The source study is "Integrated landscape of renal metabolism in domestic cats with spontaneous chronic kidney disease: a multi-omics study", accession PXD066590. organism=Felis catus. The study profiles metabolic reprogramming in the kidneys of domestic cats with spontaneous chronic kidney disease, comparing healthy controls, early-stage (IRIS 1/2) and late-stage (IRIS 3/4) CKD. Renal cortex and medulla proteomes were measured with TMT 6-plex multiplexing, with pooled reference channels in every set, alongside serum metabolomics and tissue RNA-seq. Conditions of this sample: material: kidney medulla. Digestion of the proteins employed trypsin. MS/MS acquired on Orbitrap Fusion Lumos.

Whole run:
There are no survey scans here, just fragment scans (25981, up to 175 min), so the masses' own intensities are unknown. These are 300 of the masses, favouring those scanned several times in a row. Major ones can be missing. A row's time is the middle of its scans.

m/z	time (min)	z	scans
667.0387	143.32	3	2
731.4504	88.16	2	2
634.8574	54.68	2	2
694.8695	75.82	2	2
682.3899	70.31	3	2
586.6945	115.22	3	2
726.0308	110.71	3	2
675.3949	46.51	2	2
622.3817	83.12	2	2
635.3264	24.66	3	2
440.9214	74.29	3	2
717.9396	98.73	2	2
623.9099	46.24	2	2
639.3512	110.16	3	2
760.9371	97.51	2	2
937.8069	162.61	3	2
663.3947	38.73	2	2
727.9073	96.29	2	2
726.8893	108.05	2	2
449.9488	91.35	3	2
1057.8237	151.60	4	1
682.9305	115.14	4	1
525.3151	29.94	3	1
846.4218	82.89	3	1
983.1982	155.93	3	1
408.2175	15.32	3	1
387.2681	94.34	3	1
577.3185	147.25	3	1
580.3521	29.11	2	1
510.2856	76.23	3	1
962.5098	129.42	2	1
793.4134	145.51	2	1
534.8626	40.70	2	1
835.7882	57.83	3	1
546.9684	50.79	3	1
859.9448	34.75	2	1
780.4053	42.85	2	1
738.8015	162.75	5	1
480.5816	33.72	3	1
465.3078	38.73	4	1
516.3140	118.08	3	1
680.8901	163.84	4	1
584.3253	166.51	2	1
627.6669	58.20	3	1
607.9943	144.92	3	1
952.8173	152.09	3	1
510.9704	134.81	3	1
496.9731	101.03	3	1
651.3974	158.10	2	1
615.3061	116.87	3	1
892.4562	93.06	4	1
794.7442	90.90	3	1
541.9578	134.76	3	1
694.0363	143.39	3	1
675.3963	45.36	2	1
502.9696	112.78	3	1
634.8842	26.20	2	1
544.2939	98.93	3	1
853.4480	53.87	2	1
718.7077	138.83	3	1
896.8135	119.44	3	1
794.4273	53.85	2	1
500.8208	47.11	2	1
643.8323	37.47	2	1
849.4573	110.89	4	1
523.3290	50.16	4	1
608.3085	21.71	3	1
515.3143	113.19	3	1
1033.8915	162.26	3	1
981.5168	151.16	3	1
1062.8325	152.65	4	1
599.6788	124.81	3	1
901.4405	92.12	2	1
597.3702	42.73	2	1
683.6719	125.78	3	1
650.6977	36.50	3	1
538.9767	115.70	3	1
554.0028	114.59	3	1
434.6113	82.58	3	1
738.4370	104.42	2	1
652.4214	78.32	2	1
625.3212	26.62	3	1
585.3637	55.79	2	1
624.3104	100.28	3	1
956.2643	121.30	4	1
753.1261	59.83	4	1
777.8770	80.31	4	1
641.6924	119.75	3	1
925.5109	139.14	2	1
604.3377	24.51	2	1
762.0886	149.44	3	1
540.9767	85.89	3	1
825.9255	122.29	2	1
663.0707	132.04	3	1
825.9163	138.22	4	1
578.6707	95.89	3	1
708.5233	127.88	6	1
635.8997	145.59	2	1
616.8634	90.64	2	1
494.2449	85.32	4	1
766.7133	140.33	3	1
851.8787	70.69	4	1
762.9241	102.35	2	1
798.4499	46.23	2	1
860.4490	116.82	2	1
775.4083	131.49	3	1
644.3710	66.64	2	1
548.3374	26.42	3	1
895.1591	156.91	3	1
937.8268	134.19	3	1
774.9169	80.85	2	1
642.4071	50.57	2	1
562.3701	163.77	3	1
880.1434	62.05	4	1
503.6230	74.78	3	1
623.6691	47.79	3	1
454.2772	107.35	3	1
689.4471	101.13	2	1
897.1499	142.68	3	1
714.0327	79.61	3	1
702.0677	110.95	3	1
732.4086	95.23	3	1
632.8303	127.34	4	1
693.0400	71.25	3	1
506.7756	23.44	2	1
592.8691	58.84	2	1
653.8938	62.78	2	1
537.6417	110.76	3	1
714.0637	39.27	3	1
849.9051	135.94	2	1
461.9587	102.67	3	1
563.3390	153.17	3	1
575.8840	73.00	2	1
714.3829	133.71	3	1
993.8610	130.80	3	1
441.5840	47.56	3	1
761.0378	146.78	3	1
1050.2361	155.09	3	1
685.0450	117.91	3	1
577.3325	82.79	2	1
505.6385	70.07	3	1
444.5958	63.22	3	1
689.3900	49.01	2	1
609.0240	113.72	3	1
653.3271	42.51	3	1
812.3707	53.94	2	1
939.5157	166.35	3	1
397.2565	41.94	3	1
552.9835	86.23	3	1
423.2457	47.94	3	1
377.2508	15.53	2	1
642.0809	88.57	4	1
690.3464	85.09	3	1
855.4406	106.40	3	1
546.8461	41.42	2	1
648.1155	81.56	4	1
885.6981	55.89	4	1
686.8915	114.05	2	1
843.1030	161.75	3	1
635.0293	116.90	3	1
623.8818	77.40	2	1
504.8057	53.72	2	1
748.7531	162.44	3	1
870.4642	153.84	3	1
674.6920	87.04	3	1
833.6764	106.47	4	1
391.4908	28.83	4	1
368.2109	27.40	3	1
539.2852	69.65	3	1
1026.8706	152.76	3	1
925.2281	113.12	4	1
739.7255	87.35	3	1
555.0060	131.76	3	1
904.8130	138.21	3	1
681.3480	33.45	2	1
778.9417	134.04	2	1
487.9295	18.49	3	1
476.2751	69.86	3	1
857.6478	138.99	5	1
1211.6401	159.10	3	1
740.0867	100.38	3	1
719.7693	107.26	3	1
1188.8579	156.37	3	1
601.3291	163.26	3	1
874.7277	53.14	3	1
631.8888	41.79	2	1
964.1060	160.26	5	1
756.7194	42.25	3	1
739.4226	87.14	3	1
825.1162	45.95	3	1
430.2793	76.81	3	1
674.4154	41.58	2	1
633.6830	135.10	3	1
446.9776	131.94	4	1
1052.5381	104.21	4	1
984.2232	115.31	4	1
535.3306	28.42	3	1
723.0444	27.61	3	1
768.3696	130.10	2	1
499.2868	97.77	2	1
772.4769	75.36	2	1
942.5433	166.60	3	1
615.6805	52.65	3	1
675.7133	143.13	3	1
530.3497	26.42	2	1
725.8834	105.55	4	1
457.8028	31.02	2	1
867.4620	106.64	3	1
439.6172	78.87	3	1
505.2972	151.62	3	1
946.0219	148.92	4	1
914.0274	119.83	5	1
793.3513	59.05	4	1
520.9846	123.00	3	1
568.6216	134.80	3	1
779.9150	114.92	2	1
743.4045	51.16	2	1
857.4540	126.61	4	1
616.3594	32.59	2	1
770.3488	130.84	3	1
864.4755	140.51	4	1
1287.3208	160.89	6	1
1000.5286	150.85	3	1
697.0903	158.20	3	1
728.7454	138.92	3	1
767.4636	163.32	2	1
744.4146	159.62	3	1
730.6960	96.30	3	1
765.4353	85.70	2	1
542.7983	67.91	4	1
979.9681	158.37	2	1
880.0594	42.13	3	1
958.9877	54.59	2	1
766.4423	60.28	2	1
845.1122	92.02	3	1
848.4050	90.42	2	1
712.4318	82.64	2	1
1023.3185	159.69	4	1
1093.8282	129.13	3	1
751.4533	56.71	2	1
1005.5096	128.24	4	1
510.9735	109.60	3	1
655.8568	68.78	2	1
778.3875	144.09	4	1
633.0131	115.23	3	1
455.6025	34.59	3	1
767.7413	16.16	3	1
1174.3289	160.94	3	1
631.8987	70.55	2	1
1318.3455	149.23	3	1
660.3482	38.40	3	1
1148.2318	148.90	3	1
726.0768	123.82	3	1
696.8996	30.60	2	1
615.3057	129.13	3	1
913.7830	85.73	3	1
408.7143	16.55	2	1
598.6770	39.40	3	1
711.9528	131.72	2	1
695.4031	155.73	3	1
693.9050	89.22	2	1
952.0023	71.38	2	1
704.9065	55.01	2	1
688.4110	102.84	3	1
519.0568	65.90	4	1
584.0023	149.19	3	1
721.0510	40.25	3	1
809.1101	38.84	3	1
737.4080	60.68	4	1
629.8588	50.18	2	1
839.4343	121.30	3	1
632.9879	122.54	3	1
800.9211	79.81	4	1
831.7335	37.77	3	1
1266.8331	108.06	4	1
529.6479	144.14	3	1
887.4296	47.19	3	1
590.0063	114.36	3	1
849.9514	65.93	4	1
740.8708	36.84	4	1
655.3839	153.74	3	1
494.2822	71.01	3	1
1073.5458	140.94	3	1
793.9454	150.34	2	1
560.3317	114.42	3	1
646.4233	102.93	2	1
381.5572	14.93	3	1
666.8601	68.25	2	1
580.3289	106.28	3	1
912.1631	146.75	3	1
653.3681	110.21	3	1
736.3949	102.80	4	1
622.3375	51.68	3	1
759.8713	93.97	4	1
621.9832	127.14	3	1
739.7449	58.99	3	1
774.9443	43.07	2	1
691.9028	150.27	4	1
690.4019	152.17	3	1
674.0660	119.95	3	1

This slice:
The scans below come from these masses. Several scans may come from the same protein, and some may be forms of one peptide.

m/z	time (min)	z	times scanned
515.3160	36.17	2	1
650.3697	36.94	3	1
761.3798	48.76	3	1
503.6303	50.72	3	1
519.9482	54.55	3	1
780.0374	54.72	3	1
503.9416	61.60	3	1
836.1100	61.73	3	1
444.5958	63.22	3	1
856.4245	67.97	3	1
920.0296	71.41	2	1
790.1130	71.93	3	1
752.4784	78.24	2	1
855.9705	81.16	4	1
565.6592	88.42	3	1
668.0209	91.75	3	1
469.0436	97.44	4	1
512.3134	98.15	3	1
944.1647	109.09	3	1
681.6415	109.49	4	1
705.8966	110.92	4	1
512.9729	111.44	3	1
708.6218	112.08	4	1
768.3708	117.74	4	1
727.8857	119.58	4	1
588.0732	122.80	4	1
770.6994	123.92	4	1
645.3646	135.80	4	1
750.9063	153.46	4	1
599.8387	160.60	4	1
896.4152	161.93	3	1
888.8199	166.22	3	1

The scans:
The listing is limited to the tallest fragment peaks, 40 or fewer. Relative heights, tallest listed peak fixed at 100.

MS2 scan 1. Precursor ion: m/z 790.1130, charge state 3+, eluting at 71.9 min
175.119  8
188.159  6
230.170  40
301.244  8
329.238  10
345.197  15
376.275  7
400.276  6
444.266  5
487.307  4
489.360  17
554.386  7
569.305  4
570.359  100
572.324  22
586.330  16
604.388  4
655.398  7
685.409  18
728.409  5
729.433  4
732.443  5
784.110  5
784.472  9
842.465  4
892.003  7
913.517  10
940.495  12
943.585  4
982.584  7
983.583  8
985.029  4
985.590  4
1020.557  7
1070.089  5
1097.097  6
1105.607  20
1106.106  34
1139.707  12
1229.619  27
Ion assignments: 230.170 = cleaved tag; 301.244 = a1; 329.238 = b1; 376.275 = y1; 400.276 = b2; 487.307 = b3; 489.360 = y2; 604.388 = y3; 655.398 = y7²⁺; 729.433 = b5; 732.443 = y4; 784.110 = parent-H2O³⁺; 940.495 = b13²⁺; 985.029 = y13²⁺; 1020.557 = y14²⁺
Peptide matches:
- [+229.1629]-VASLENSEGYK[+229.1629]QDLK[+229.1629] | 0.99

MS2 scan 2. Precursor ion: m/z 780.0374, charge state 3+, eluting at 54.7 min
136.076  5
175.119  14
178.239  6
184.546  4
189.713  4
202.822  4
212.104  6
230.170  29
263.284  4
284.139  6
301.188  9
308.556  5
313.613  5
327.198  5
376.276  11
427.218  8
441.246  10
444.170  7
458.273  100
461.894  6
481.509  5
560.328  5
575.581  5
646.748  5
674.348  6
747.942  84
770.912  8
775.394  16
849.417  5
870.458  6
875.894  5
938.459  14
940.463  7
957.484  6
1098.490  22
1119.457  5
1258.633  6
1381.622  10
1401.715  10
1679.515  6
Ion assignments: 136.076 = Y immonium; 175.119 = y1; 212.104 = b2; 230.170 = cleaved tag; 284.139 = int. PW; 427.218 = b6-NH3²⁺; 441.246 = y4-NH3; 444.170 = int. PWC[+57.0215]; 458.273 = y4; 560.328 = int. DK[+229.1629]S; 674.348 = y6; 775.394 = y7; 870.458 = b6; 938.459 = y8; 940.463 = b7-NH3; 957.484 = b7; 1098.490 = y9; 1381.622 = y11
Peptide matches:
- NPDADK[+229.1629]SPWC[+57.0215]YTTDPSVR | 0.99

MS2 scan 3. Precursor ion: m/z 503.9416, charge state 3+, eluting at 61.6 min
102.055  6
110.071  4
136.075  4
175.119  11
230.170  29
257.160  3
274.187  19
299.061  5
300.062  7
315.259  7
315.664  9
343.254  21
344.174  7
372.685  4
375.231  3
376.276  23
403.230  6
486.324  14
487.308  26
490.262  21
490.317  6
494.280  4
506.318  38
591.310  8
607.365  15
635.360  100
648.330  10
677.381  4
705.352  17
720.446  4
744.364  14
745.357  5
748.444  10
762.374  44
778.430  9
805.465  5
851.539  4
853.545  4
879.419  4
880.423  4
Ion assignments: 102.055 = E immonium; 136.075 = Y immonium; 175.119 = y1; 230.170 = cleaved tag; 257.160 = y2-NH3; 274.187 = y2; 315.259 = a1; 315.664 = y6-H2O²⁺; 343.254 = b1; 344.174 = y7-H2O²⁺; 372.685 = y8-H2O²⁺; 403.230 = y3; 490.262 = y4; 506.318 = b2; 591.310 = y5; 607.365 = a3; 635.360 = b3; 648.330 = y6; 705.352 = y7; 720.446 = a4; 744.364 = y8-H2O; 748.444 = b4; 762.374 = y8; 805.465 = b5
Peptide matches:
- [+229.1629]-LYEIGGGTSEVR | 0.99

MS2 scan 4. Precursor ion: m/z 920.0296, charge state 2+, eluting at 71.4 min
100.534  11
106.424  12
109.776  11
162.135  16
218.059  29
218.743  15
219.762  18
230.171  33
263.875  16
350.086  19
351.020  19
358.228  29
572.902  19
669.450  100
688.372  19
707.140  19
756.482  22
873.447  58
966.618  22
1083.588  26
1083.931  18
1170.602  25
Ion assignments: 218.059 = int. GC[+57.0215]; 230.171 = cleaved tag; 358.228 = b1; 669.450 = y4; 688.372 = b4; 756.482 = y5; 873.447 = b6; 966.618 = y7; 1083.588 = b8; 1170.602 = b9
Peptide matches:
- [+229.1629]-QLGC[+57.0215]GQPLSPPVK[+229.1629] | 0.90

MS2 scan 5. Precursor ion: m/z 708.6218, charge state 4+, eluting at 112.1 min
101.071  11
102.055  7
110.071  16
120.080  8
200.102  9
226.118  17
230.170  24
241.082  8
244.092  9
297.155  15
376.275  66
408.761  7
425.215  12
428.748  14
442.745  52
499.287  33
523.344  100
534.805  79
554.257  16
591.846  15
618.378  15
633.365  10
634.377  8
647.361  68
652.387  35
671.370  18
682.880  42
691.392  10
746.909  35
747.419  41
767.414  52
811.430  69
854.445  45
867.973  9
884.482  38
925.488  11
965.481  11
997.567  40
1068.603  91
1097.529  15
Ion assignments: 101.071 = Q immonium; 102.055 = E immonium; 110.071 = H immonium; 120.080 = F immonium; 200.102 = int. QA; 226.118 = int. PQ; 230.170 = cleaved tag; 244.092 = int. DQ; 297.155 = int. APQ; 376.275 = y1; 425.215 = int. PQAQ; 442.745 = b5²⁺; 499.287 = b6²⁺; 523.344 = y2; 534.805 = b7²⁺; 554.257 = int. PQAQE; 618.378 = b3; 634.377 = y3-H2O; 647.361 = b9²⁺; 652.387 = y3; 682.880 = b10²⁺; 746.909 = b11²⁺; 747.419 = b4; 767.414 = y4; 811.430 = b12²⁺; 854.445 = y5; 867.973 = b13²⁺; 884.482 = b5; 925.488 = b14²⁺; 965.481 = y6-NH3; 997.567 = b6; 1068.603 = b7; 1097.529 = y7
Peptide matches:
- [+229.1629]-FLQEHLAPQAQEIDQSN[+0.9840]EFK[+229.1629] | 0.99

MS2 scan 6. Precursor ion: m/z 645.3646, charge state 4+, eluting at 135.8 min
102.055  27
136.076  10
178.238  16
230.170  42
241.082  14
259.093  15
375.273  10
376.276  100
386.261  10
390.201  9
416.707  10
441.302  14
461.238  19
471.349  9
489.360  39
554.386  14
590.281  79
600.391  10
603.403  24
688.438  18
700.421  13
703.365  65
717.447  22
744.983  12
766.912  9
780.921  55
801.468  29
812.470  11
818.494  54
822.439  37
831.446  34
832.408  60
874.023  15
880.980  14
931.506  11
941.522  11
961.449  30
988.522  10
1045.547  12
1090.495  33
Ion assignments: 102.055 = E immonium; 230.170 = cleaved tag; 241.082 = int. EE-H2O; 259.093 = int. EE; 376.276 = y1; 390.201 = b1; 461.238 = b2; 471.349 = y2-H2O; 489.360 = y2; 590.281 = b3; 600.391 = int. ELK[+229.1629]; 603.403 = y3; 688.438 = y8²⁺; 700.421 = y4-NH3; 703.365 = b4; 717.447 = y4; 744.983 = y9²⁺; 780.921 = b9²⁺; 801.468 = y5-NH3; 818.494 = y5; 822.439 = b10-H2O²⁺; 831.446 = b10²⁺; 832.408 = b5; 874.023 = y11²⁺; 880.980 = b11²⁺; 931.506 = b12²⁺; 961.449 = b6; 988.522 = b13²⁺; 1045.547 = b14²⁺; 1090.495 = b7
Peptide matches:
- [+229.1629]-C[+57.0215]AELEEELK[+229.1629]TVTNNLK[+229.1629] | 0.99

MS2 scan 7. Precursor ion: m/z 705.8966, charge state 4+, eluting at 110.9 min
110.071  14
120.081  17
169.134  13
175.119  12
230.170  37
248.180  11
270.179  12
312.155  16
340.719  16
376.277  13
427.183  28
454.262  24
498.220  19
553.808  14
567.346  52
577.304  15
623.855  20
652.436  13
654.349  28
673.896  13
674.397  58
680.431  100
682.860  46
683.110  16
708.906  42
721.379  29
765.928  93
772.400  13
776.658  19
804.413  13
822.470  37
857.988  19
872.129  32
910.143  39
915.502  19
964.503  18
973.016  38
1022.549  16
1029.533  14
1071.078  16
Ion assignments: 110.071 = H immonium; 175.119 = y1; 230.170 = cleaved tag; 312.155 = int. PVD; 340.719 = b4²⁺; 427.183 = int. PVDD; 454.262 = b2; 498.220 = int. PVDDA; 553.808 = b8²⁺; 567.346 = b3; 623.855 = y8²⁺; 652.436 = a4; 680.431 = b4; 708.906 = y10²⁺; 765.928 = y11²⁺; 822.470 = y12²⁺; 857.988 = y13²⁺; 915.502 = y14²⁺; 964.503 = y15-NH3²⁺; 973.016 = y15²⁺; 1022.549 = y16²⁺; 1071.078 = y17²⁺
Peptide matches:
- [+229.1629]-HSLLPVDDAINGLSEEQK[+229.1629]QLR | 0.99

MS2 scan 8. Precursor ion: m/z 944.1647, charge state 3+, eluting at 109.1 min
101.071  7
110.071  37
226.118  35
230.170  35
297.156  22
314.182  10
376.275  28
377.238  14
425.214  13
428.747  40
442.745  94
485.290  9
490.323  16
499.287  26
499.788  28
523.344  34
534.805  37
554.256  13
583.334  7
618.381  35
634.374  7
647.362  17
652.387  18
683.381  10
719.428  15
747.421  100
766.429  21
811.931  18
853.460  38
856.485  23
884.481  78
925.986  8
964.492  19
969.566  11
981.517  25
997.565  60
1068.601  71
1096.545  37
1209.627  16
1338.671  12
Against scan 5, this peptide measures about 0.99 Da lighter. Shared peaks include that scan's b6, b6²⁺, b7, b7²⁺, b9²⁺, y1, y2 and y3. Shifted by that mass: that scan's y4 to 766.429, y5 to 853.460, y7 to 1096.545.
Ion assignments: 101.071 = Q immonium; 110.071 = H immonium; 226.118 = int. PQ; 230.170 = cleaved tag; 297.156 = int. APQ; 376.275 = y1; 377.238 = b1; 425.214 = int. PQAQ; 442.745 = b5²⁺; 490.323 = b2; 499.287 = b6²⁺; 499.788 = b6²⁺+i; 523.344 = y2; 534.805 = b7²⁺; 554.256 = int. PQAQE; 583.334 = b8²⁺; 618.381 = b3; 634.374 = y3-H2O; 647.362 = b9²⁺; 652.387 = y3; 719.428 = a4; 747.421 = b4; 766.429 = y4; 853.460 = y5; 856.485 = a5; 884.481 = b5; 964.492 = y6-NH3; 969.566 = a6; 981.517 = y6; 997.565 = b6; 1068.601 = b7; 1096.545 = y7; 1209.627 = y8; 1338.671 = y9
Peptide matches:
- [+229.1629]-FLQEHLAPQAQEIDQSNEFK[+229.1629] | 0.99

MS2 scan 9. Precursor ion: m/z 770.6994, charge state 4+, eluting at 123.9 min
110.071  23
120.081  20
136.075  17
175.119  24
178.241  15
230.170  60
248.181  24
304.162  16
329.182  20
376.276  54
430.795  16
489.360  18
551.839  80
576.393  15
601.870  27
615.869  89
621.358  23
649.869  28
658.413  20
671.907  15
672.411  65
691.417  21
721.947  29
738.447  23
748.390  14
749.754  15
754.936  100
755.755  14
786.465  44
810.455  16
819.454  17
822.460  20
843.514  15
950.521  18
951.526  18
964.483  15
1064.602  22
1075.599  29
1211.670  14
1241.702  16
Ion assignments: 175.119 = y1; 230.170 = cleaved tag; 304.162 = y2; 551.839 = b6²⁺; 615.869 = b7²⁺; 621.358 = y9²⁺; 649.869 = y10²⁺; 672.411 = b8²⁺; 721.947 = b9²⁺; 754.936 = y12²⁺; 786.465 = b10²⁺; 810.455 = y13-H2O²⁺; 819.454 = y13²⁺; 1241.702 = y9
Peptide matches:
- [+229.1629]-K[+229.1629]MGLVDQLVEPLGPGLK[+229.1629]PSEER | 0.90

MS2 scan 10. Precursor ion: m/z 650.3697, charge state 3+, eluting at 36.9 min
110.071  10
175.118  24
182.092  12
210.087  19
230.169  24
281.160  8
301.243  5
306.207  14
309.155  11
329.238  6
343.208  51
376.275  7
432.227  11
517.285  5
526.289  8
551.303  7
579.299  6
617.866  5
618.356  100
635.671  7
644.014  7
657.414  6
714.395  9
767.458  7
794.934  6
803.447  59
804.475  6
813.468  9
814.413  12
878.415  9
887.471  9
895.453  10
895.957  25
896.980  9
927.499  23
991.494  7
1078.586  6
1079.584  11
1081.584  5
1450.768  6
Ion assignments: 110.071 = H immonium; 175.118 = y1; 230.169 = cleaved tag; 301.243 = a1; 329.238 = b1; 343.208 = y3; 517.285 = b7-H2O²⁺; 526.289 = b7²⁺; 714.395 = b4; 794.934 = b12-NH3²⁺; 803.447 = b12²⁺; 813.468 = b5
Peptide matches:
- [+229.1629]-VQEQVHTLLGRDPAR isolated at M+1 | 0.85

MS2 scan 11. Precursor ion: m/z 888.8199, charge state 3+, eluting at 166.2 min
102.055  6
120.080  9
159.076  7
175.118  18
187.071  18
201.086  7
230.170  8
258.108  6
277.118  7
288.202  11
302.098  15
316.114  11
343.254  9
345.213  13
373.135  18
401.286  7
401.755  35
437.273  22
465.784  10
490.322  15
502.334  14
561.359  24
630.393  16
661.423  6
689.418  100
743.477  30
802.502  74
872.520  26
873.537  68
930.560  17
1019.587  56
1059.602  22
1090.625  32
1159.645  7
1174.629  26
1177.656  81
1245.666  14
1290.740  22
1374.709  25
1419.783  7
Ion assignments: 102.055 = E immonium; 120.080 = F immonium; 159.076 = int. SA; 175.118 = y1; 187.071 = int. GE; 201.086 = int. AE; 230.170 = cleaved tag; 258.108 = int. AGE; 277.118 = int. FE; 288.202 = y2; 302.098 = int. GED; 316.114 = int. EDA; 343.254 = b1; 373.135 = int. AGED; 401.286 = y3; 490.322 = b2; 502.334 = y4; 561.359 = b3; 630.393 = y5; 661.423 = a4; 689.418 = b4; 743.477 = y6; 802.502 = b5; 872.520 = y7; 873.537 = b6; 930.560 = b7; 1019.587 = y8; 1059.602 = b8; 1090.625 = y9; 1159.645 = y10-H2O; 1174.629 = b9; 1177.656 = y10; 1245.666 = b10; 1290.740 = y11; 1374.709 = b11; 1419.783 = y12
Peptide matches:
- [+229.1629]-LFAQLAGEDAEISAFELQTILR | 0.99

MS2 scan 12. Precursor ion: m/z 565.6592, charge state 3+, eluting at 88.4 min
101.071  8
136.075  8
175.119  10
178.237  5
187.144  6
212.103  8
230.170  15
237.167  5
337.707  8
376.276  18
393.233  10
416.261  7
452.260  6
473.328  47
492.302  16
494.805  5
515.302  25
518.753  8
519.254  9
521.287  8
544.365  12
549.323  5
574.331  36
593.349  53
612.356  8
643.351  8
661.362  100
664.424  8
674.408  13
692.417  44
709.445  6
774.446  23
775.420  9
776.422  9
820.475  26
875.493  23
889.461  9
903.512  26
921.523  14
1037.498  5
Ion assignments: 101.071 = Q immonium; 136.075 = Y immonium; 175.119 = y1; 230.170 = cleaved tag; 393.233 = b1; 416.261 = y4; 492.302 = b2; 574.331 = y6; 593.349 = b3; 643.351 = y7-H2O; 661.362 = y7; 664.424 = a4; 674.408 = b4-H2O; 692.417 = b4; 774.446 = y8; 820.475 = b5; 875.493 = y9; 903.512 = b6-H2O; 921.523 = b6
Peptide matches:
- [+229.1629]-YVTVQTISGTGALR | 0.99

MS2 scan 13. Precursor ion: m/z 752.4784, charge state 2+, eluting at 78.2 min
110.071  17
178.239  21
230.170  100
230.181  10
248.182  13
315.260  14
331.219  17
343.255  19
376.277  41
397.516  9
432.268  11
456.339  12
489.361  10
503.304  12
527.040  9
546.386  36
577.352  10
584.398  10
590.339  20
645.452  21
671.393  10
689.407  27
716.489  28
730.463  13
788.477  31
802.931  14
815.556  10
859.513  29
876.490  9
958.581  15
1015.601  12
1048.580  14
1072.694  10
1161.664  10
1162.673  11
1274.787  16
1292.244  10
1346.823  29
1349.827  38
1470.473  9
Ion assignments: 230.170 = cleaved tag; 331.219 = b1; 376.277 = y1; 432.268 = b2; 489.361 = y2; 503.304 = b3; 546.386 = y3; 590.339 = b4; 645.452 = y4; 671.393 = b5-H2O; 689.407 = b5; 716.489 = y5; 788.477 = b6; 815.556 = y6; 859.513 = b7; 958.581 = b8; 1015.601 = b9; 1072.694 = y9
Peptide matches:
- [+229.1629]-TTASVVAVGLK[+229.1629] | 0.99

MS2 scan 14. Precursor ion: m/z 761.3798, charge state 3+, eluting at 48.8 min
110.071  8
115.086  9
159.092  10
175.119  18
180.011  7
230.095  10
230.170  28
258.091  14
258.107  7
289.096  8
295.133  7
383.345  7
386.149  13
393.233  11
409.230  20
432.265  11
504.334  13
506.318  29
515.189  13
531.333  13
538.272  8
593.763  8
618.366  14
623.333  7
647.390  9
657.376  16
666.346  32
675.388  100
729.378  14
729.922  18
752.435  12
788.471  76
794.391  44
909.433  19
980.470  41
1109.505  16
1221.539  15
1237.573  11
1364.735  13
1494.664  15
Ion assignments: 110.071 = H immonium; 159.092 = W immonium; 175.119 = y1; 230.095 = int. PC[+57.0215]-CO; 230.170 = cleaved tag; 258.091 = int. PC[+57.0215]; 258.107 = int. QE; 289.096 = int. C[+57.0215]Q; 386.149 = int. PC[+57.0215]Q; 409.230 = y3; 432.265 = b2; 515.189 = int. PC[+57.0215]QE; 531.333 = b3; 538.272 = y4; 618.366 = b4; 647.390 = a5; 657.376 = b5-H2O; 675.388 = b5; 788.471 = b6; 794.391 = y7; 980.470 = y8; 1109.505 = y9; 1237.573 = y10; 1494.664 = y12
Peptide matches:
- [+229.1629]-TTVSGIPC[+57.0215]QEWGAQEPHR | 0.99

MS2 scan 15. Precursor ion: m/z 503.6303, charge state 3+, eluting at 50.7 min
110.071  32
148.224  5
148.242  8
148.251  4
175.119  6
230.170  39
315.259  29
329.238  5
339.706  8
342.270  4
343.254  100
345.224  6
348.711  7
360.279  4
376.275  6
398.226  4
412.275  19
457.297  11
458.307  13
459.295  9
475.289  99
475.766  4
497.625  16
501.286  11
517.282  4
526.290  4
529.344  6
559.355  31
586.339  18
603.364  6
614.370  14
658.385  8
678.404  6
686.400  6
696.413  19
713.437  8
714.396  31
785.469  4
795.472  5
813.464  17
Ion assignments: 110.071 = H immonium; 175.119 = y1; 230.170 = cleaved tag; 329.238 = b1; 339.706 = y6-H2O²⁺; 345.224 = y3; 348.711 = y6²⁺; 457.297 = b2; 458.307 = y4; 475.766 = b6²⁺; 497.625 = parent-H2O³⁺; 517.282 = b7-H2O²⁺; 526.290 = b7²⁺; 559.355 = y5; 586.339 = b3; 678.404 = y6-H2O; 686.400 = a4; 696.413 = y6; 714.396 = b4; 785.469 = a5; 813.464 = b5
Peptide matches:
- [+229.1629]-VQEQVHTLLGR | 0.99

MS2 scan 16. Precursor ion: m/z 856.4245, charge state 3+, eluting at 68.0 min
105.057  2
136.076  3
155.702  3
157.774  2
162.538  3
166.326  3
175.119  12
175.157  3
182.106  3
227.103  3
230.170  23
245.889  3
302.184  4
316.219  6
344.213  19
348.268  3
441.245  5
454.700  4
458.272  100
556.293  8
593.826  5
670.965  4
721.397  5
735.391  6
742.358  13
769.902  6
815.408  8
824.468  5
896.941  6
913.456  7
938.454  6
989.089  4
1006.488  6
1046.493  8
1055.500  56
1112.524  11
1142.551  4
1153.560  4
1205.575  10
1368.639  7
Against scan 2, this peptide measures about 229.16 Da heavier. Recurring here: scan 2's y1, y4 and y8.
Ion assignments: 136.076 = Y immonium; 175.119 = y1; 230.170 = cleaved tag; 316.219 = a1; 344.213 = b1; 441.245 = y4-NH3; 458.272 = y4; 556.293 = b3; 593.826 = b7²⁺; 735.391 = b9²⁺; 742.358 = b5; 815.408 = b10²⁺; 896.941 = b11²⁺; 913.456 = y13²⁺; 938.454 = y8; 1006.488 = y15²⁺; 1046.493 = b14-H2O²⁺; 1055.500 = b14²⁺; 1112.524 = y17²⁺
Peptide matches:
- [+229.1629]-NPDADK[+229.1629]SPWC[+57.0215]YTTDPSVR | 0.99

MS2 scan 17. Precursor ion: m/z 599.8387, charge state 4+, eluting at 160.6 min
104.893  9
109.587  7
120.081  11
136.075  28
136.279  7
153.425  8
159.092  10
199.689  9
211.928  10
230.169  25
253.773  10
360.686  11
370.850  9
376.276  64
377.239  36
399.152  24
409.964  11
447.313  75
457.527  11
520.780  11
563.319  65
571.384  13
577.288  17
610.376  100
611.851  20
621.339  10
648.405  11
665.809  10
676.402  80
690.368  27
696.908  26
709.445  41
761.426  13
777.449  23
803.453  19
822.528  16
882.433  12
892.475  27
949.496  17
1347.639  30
Ion assignments: 120.081 = F immonium; 136.075 = Y immonium; 159.092 = W immonium; 230.169 = cleaved tag; 376.276 = y1; 377.239 = b1; 399.152 = int. PDAD; 447.313 = y2; 563.319 = b2; 610.376 = y3; 648.405 = a3; 676.402 = b3; 709.445 = y4; 777.449 = b4; 822.528 = y5; 892.475 = b5; 949.496 = b6; 1347.639 = b10
Peptide matches:
- [+229.1629]-FWITN[+0.9840]GPDADILLVYAK[+229.1629] isolated at M+1 | 0.90

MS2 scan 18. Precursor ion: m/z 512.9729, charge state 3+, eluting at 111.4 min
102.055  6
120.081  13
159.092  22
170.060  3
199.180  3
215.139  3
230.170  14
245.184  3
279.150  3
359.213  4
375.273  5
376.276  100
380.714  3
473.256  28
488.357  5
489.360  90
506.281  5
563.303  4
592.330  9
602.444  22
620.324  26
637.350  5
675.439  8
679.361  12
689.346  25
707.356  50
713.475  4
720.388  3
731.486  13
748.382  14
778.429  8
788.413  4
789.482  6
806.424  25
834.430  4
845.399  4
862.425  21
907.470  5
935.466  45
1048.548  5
Ion assignments: 102.055 = E immonium; 120.081 = F immonium; 230.170 = cleaved tag; 245.184 = y2²⁺; 376.276 = y1; 489.360 = y2; 506.281 = b2; 563.303 = b3; 592.330 = a4; 602.444 = y3; 620.324 = b4; 679.361 = a5; 689.346 = b5-H2O; 707.356 = b5; 713.475 = y4-H2O; 731.486 = y4; 778.429 = a6; 788.413 = b6-H2O; 806.424 = b6; 907.470 = a7; 935.466 = b7; 1048.548 = b8
Peptide matches:
- [+229.1629]-FEGGSVELLK[+229.1629] | 0.98

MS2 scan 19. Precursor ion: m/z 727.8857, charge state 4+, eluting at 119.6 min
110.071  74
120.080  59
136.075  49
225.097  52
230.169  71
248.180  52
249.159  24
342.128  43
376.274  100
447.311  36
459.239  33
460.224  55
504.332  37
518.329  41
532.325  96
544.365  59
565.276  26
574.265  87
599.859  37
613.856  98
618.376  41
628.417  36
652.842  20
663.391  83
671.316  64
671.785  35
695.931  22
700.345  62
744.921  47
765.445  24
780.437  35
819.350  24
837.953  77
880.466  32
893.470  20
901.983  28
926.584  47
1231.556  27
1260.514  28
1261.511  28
Ion assignments: 110.071 = H immonium; 120.080 = F immonium; 136.075 = Y immonium; 230.169 = cleaved tag; 342.128 = int. PED; 376.274 = y1; 504.332 = y2; 532.325 = b9²⁺; 613.856 = b10²⁺; 618.376 = y3; 628.417 = b4; 663.391 = b11²⁺; 744.921 = b12²⁺; 765.445 = y4; 780.437 = b13²⁺; 837.953 = b14²⁺; 880.466 = y5; 893.470 = b15-NH3²⁺; 901.983 = b15²⁺; 926.584 = b8
Peptide matches:
- [+229.1629]-TIAILGAGHYVYADQPEDFNQK[+229.1629] | 0.99

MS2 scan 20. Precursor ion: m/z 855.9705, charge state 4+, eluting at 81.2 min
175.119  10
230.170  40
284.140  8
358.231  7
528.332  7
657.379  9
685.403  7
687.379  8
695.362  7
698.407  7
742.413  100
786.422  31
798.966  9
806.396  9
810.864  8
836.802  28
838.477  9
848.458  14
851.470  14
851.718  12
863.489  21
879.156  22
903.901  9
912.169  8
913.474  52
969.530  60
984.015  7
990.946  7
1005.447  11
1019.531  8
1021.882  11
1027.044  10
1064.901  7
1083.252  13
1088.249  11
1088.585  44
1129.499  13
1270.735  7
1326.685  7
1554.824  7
Ion assignments: 175.119 = y1; 230.170 = cleaved tag; 358.231 = b1; 528.332 = b3; 657.379 = b4; 687.379 = y7; 698.407 = int. PQK[+229.1629]D; 742.413 = b9²⁺; 786.422 = b5; 798.966 = y14²⁺; 836.802 = b17³⁺; 848.458 = b11²⁺; 851.470 = parent-H2O⁴⁺; 851.718 = parent-NH3⁴⁺; 863.489 = y15²⁺; 879.156 = y21³⁺; 912.169 = b19³⁺; 913.474 = y9; 969.530 = y17²⁺; 984.015 = b14²⁺; 1019.531 = b15²⁺; 1021.882 = y25³⁺; 1027.044 = y18²⁺; 1270.735 = y10
Peptide matches:
- [+229.1629]-QGLEEPQK[+229.1629]DPDEAAALK[+229.1629]PELSSPAGR | 0.99

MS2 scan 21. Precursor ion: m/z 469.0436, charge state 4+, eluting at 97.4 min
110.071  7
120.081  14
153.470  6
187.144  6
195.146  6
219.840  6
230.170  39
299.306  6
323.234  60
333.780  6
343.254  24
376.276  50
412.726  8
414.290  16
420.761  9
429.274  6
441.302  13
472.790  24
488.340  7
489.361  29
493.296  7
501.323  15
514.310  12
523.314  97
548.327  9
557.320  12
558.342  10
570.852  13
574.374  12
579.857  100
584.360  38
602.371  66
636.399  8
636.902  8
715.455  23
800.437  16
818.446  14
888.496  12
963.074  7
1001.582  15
Ion assignments: 230.170 = cleaved tag; 323.234 = y3²⁺; 343.254 = b1; 376.276 = y1; 414.290 = b2; 420.761 = y5-NH3²⁺; 429.274 = y5²⁺; 472.790 = y6²⁺; 501.323 = b3; 514.310 = y7-H2O²⁺; 523.314 = y7²⁺; 570.852 = y8-H2O²⁺; 574.374 = a4; 579.857 = y8²⁺; 584.360 = b4-H2O; 602.371 = b4; 636.399 = y9²⁺; 636.902 = y9²⁺+i; 715.455 = b5
Peptide matches:
- [+229.1629]-IASTILTSPDLRK[+229.1629] | 0.99

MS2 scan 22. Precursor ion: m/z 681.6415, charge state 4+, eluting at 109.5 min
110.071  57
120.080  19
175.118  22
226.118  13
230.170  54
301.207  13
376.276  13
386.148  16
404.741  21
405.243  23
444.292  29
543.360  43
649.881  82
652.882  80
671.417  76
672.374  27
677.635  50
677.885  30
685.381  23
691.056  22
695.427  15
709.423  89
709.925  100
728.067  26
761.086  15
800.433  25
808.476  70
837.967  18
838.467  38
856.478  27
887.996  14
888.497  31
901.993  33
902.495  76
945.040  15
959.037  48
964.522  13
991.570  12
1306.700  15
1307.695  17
Ion assignments: 110.071 = H immonium; 120.080 = F immonium; 175.118 = y1; 230.170 = cleaved tag; 301.207 = b1; 386.148 = int. PC[+57.0215]Q; 404.741 = y7²⁺; 444.292 = y4; 543.360 = y5; 652.882 = b8²⁺; 671.417 = y6; 672.374 = b4; 709.423 = b9²⁺; 709.925 = b9²⁺+i; 800.433 = b6; 808.476 = y7; 837.967 = b11²⁺; 901.993 = b12²⁺; 1306.700 = y11; 1307.695 = y11+i
Peptide matches:
- [+229.1629]-ALEEAGFK[+229.1629]LPC[+57.0215]QLHQVVVAR | 0.99

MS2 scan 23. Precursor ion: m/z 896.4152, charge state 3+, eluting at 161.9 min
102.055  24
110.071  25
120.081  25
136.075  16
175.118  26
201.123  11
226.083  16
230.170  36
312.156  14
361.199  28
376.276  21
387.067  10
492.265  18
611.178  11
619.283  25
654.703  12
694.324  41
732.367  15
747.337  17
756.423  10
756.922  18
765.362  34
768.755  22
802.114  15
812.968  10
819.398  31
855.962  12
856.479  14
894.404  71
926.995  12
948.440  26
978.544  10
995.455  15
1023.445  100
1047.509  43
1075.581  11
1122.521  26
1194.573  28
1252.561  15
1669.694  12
Ion assignments: 102.055 = E immonium; 120.081 = F immonium; 175.118 = y1; 201.123 = int. SI; 230.170 = cleaved tag; 361.199 = y2; 492.265 = b2; 619.283 = y4; 694.324 = b4; 732.367 = y5; 765.362 = b5; 819.398 = y6; 894.404 = b6; 948.440 = y7; 995.455 = a7; 1023.445 = b7; 1047.509 = y8; 1122.521 = b8; 1194.573 = y9
Peptide matches:
- [+229.1629]-FDSDAEEVENQFVESIEEWR | 0.99

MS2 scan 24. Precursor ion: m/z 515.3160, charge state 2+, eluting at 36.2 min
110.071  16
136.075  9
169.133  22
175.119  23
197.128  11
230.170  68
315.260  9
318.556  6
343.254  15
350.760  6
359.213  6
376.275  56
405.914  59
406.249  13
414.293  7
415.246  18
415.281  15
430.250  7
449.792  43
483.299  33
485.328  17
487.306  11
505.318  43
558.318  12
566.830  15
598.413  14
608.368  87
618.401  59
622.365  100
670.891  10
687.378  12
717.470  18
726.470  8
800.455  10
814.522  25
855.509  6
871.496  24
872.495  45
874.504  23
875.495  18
Ion assignments: 175.119 = y1; 230.170 = cleaved tag; 315.260 = a1; 343.254 = b1; 414.293 = b2; 485.328 = b3; 598.413 = b4; 687.378 = y6; 726.470 = b5; 855.509 = b6
Peptide matches:
- [+229.1629]-LAALQER | 0.80

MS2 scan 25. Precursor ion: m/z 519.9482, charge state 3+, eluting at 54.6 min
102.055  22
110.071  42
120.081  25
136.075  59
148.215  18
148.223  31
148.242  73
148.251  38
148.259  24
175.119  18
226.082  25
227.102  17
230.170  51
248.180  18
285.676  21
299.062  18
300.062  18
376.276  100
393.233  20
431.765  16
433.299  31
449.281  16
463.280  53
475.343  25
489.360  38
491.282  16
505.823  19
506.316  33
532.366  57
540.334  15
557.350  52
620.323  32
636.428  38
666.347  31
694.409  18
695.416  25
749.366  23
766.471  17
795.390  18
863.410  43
Ion assignments: 102.055 = E immonium; 120.081 = F immonium; 136.075 = Y immonium; 230.170 = cleaved tag; 376.276 = y1; 475.343 = y2; 491.282 = b2; 532.366 = y3; 620.323 = b3; 749.366 = b4; 863.410 = b5
Peptide matches:
- [+229.1629]-FNEENYGVK[+229.1629] | 0.99

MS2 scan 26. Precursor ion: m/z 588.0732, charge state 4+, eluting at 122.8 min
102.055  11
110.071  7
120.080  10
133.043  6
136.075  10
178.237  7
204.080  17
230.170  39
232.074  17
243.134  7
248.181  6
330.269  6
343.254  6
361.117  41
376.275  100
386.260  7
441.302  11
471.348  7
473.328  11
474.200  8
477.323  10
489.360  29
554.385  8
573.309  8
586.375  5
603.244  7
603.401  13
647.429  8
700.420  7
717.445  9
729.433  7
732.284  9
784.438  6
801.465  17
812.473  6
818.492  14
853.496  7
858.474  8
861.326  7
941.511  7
Compared with scan 6, this peptide measures about 229.17 Da lighter. Recurring here: that scan's y1, y2, y3, y4 and y5. Moved by the same mass: scan 6's b2 to 232.074, b3 to 361.117, b4 to 474.200, b5 to 603.244, b6 to 732.284.
Ion assignments: 102.055 = E immonium; 133.043 = a1; 204.080 = a2; 230.170 = cleaved tag; 232.074 = b2; 243.134 = int. EL; 361.117 = b3; 376.275 = y1; 471.348 = y2-H2O; 474.200 = b4; 489.360 = y2; 586.375 = y3-NH3; 603.244 = b5; 603.401 = y3; 700.420 = y4-NH3; 717.445 = y4; 729.433 = int. EELK[+229.1629]; 732.284 = b6; 801.465 = y5-NH3; 818.492 = y5; 861.326 = b7
Peptide matches:
- C[+57.0215]AELEEELK[+229.1629]TVTNNLK[+229.1629] | 0.99

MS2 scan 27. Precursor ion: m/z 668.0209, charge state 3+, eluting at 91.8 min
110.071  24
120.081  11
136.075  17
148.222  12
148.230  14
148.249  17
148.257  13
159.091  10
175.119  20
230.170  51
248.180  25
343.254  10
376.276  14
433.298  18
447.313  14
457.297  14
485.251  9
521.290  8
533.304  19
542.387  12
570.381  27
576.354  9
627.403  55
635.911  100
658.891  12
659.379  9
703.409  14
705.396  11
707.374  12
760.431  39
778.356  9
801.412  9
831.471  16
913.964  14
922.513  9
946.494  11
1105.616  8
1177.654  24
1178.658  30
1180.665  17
Ion assignments: 175.119 = y1; 230.170 = cleaved tag; 457.297 = b3; 533.304 = y5; 542.387 = a4; 570.381 = b4; 627.403 = b5; 703.409 = y7; 760.431 = y8; 831.471 = y9; 922.513 = b8-H2O; 946.494 = y10
Peptide matches:
- [+229.1629]-VAGLGPSEDDAGGLASTVR isolated at M+1 | 0.99

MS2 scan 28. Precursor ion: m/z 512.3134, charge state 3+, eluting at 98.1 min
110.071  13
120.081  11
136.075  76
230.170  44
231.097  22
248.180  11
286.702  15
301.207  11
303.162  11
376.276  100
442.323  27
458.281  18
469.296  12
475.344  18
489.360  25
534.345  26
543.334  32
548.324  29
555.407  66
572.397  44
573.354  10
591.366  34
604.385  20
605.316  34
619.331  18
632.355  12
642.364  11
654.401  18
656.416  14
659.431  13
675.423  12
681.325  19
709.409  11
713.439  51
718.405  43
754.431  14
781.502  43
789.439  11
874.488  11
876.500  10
Ion assignments: 136.075 = Y immonium; 230.170 = cleaved tag; 286.702 = y3²⁺; 301.207 = b1; 376.276 = y1; 475.344 = y2; 543.334 = b3; 572.397 = y3; 656.416 = b4; 659.431 = y4; 713.439 = b5; 876.500 = b6
Peptide matches:
- [+229.1629]-AIELGYSPVK[+229.1629] | 0.99

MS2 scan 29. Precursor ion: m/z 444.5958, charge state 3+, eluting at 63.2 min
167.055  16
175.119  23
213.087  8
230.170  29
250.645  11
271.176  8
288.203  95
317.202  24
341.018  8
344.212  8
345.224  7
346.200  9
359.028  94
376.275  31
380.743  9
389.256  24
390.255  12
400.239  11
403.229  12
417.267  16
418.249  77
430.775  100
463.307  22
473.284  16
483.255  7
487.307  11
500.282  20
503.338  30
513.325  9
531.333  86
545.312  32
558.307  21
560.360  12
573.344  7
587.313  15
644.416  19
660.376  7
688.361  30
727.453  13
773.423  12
Ion assignments: 175.119 = y1; 213.087 = int. PD; 230.170 = cleaved tag; 250.645 = y4²⁺; 271.176 = y2-NH3; 288.203 = y2; 317.202 = b1; 390.255 = a2; 400.239 = b2-H2O; 403.229 = y3; 418.249 = b2; 483.255 = y4-NH3; 500.282 = y4; 503.338 = a3; 513.325 = b3-H2O; 531.333 = b3; 587.313 = y5; 644.416 = b4; 688.361 = y6; 727.453 = b5-H2O
Peptide matches:
- [+229.1629]-STILTSPDLR | 0.99

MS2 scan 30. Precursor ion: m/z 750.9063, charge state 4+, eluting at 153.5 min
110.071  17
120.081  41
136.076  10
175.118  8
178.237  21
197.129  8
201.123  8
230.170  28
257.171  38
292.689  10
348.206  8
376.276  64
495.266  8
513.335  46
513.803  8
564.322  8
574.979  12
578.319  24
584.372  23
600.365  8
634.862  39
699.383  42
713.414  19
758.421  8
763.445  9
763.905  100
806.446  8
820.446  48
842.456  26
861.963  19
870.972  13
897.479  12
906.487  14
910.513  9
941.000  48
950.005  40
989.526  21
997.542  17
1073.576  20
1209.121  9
Ion assignments: 110.071 = H immonium; 120.081 = F immonium; 201.123 = int. SL; 230.170 = cleaved tag; 257.171 = y2²⁺; 292.689 = y3²⁺; 348.206 = y4-H2O²⁺; 376.276 = y1; 495.266 = y6²⁺; 513.335 = y2; 513.803 = b7²⁺; 578.319 = b8²⁺; 584.372 = y3; 600.365 = b3; 634.862 = b9²⁺; 699.383 = b10²⁺; 713.414 = y4; 763.905 = b11²⁺; 820.446 = b12²⁺; 842.456 = y5; 861.963 = b13-H2O²⁺; 870.972 = b13²⁺; 897.479 = b14-H2O²⁺; 906.487 = b14²⁺; 941.000 = b15-H2O²⁺; 950.005 = b15²⁺; 989.526 = y6; 997.542 = b16-H2O²⁺; 1209.121 = b19²⁺
Peptide matches:
- [+229.1629]-VRDQLGQELEELTASLFEEAHK[+229.1629] | 0.99

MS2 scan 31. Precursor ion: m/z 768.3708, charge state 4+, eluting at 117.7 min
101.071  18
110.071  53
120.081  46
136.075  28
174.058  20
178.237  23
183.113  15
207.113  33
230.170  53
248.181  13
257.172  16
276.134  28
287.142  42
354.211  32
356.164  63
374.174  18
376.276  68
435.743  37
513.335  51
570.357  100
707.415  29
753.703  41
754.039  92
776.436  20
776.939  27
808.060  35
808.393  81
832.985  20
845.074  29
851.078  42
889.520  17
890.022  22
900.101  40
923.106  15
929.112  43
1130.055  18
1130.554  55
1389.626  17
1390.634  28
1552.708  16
Ion assignments: 101.071 = Q immonium; 110.071 = H immonium; 120.081 = F immonium; 136.075 = Y immonium; 174.058 = b1; 230.170 = cleaved tag; 257.172 = y2²⁺; 276.134 = int. FQ; 287.142 = b2; 354.211 = y4²⁺; 356.164 = b3-H2O; 374.174 = b3; 376.276 = y1; 435.743 = y5²⁺; 513.335 = y2; 570.357 = y3; 707.415 = y4; 753.703 = y17³⁺; 754.039 = y17³⁺+i; 808.060 = y18³⁺; 808.393 = y18³⁺+i; 1130.055 = y17²⁺
Peptide matches:
- [+42.0106]-MLSFQYPDVYRDETAVQDYHGHK[+229.1629] | 0.90

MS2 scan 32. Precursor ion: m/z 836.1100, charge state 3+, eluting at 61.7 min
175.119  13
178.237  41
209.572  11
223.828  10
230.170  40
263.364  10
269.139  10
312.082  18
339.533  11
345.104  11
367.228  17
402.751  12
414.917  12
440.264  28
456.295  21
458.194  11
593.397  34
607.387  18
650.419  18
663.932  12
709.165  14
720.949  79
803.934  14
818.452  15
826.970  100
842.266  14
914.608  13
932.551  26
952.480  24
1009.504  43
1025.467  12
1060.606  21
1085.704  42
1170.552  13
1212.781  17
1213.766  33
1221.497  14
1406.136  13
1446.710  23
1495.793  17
Ion assignments: 175.119 = y1; 230.170 = cleaved tag; 367.228 = b1; 402.751 = b6²⁺; 440.264 = y4; 593.397 = b3; 650.419 = b4; 932.551 = b7; 952.480 = y9; 1009.504 = y10; 1060.606 = b8; 1446.710 = y14
Peptide matches:
- [+229.1629]-HLLGPGQQPGPWGPEQASPPAR | 0.90

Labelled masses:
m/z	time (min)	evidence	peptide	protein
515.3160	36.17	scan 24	[+229.1629]-LAALQER (uncertain)	CKAP4, if the peptide is right
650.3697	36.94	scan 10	[+229.1629]-VQEQVHTLLGRDPAR isolated at M+1	CKAP4
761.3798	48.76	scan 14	[+229.1629]-TTVSGIPC[+57.0215]QEWGAQEPHR	PLG
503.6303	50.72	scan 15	[+229.1629]-VQEQVHTLLGR	CKAP4
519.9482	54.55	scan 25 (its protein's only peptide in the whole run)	[+229.1629]-FNEENYGVK[+229.1629]	ATXN2L (rests on one peptide)
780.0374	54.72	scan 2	NPDADK[+229.1629]SPWC[+57.0215]YTTDPSVR	PLG
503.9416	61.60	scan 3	[+229.1629]-LYEIGGGTSEVR	IVD
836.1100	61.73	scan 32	[+229.1629]-HLLGPGQQPGPWGPEQASPPAR	TNS2
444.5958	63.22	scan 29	[+229.1629]-STILTSPDLR	GOT2
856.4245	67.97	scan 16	[+229.1629]-NPDADK[+229.1629]SPWC[+57.0215]YTTDPSVR	PLG
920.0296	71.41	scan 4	[+229.1629]-QLGC[+57.0215]GQPLSPPVK[+229.1629]	PRSS12
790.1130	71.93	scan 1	[+229.1629]-VASLENSEGYK[+229.1629]QDLK[+229.1629]	CKAP4
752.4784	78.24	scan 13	[+229.1629]-TTASVVAVGLK[+229.1629]	HADHA
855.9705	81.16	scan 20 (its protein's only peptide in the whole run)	[+229.1629]-QGLEEPQK[+229.1629]DPDEAAALK[+229.1629]PELSSPAGR	NES (rests on one peptide)
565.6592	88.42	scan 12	[+229.1629]-YVTVQTISGTGALR	GOT2
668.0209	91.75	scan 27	[+229.1629]-VAGLGPSEDDAGGLASTVR isolated at M+1	CKAP4
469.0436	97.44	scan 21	[+229.1629]-IASTILTSPDLRK[+229.1629]	GOT2
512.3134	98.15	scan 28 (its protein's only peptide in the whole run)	[+229.1629]-AIELGYSPVK[+229.1629]	MOCS1 (rests on one peptide)
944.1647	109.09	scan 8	[+229.1629]-FLQEHLAPQAQEIDQSNEFK[+229.1629]	IVD
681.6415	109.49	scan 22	[+229.1629]-ALEEAGFK[+229.1629]LPC[+57.0215]QLHQVVVAR	CAPN2
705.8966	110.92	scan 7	[+229.1629]-HSLLPVDDAINGLSEEQK[+229.1629]QLR	IVD
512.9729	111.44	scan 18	[+229.1629]-FEGGSVELLK[+229.1629]	HADHA
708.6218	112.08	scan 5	[+229.1629]-FLQEHLAPQAQEIDQSN[+0.9840]EFK[+229.1629]	IVD
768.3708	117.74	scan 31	[+42.0106]-MLSFQYPDVYRDETAVQDYHGHK[+229.1629]	PREP
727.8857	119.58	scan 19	[+229.1629]-TIAILGAGHYVYADQPEDFNQK[+229.1629]	ABHD5
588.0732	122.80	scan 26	C[+57.0215]AELEEELK[+229.1629]TVTNNLK[+229.1629]	TPM1
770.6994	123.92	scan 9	[+229.1629]-K[+229.1629]MGLVDQLVEPLGPGLK[+229.1629]PSEER	HADHA
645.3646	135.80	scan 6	[+229.1629]-C[+57.0215]AELEEELK[+229.1629]TVTNNLK[+229.1629]	TPM1
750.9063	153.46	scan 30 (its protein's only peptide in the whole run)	[+229.1629]-VRDQLGQELEELTASLFEEAHK[+229.1629]	a variant or close relative of RAB3IL1 (rests on one peptide)
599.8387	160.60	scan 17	[+229.1629]-FWITN[+0.9840]GPDADILLVYAK[+229.1629] isolated at M+1	IVD
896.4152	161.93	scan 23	[+229.1629]-FDSDAEEVENQFVESIEEWR	ABHD5
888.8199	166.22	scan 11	[+229.1629]-LFAQLAGEDAEISAFELQTILR	CAPN2

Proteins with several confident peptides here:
- Scans 1, 10, 15 and 27: 4 peptides of Cytoskeleton associated protein 4 (CKAP4, A0ABI7ZVG0). These scans cover residues 258-272, 439-457 and 490-504 of its 586 residues. Scan 24 may belong here too.
- Scans 2, 14 and 16: 2 peptides of Plasminogen (PLG, A0ABI7ZLQ3). These scans cover residues 430-447 and 497-514 of its 812 residues.
- Scans 3, 5, 7, 8 and 17: 4 peptides of Isovaleryl-CoA dehydrogenase, mitochondrial (IVD, A0ABI7Y7Z3). These scans cover residues 36-56, 62-81, 200-216 and 405-416 of its 429 residues.
- Scans 9, 13 and 18: 3 peptides of enoyl-CoA hydratase (HADHA, A0ABI7XMS2). These scans cover residues 214-235, 521-531 and 611-620 of its 791 residues.
- Scans 11 and 22: 2 peptides of Calpain-2 catalytic subunit (CAPN2, A0ABI7WJN4). These scans cover residues 537-558 and 630-649 of its 804 residues.
- Scans 12, 21 and 29: 3 peptides of Aspartate aminotransferase (GOT2, A0ABI7W0V2). These scans cover residues 83-96 and 283-295 of its 387 residues.
- Scans 19 and 23: 2 peptides of 1-acylglycerol-3-phosphate O-acyltransferase ABHD5 (ABHD5, A0ABI7WDM3). These scans cover residues 120-139 and 319-340 of its 349 residues.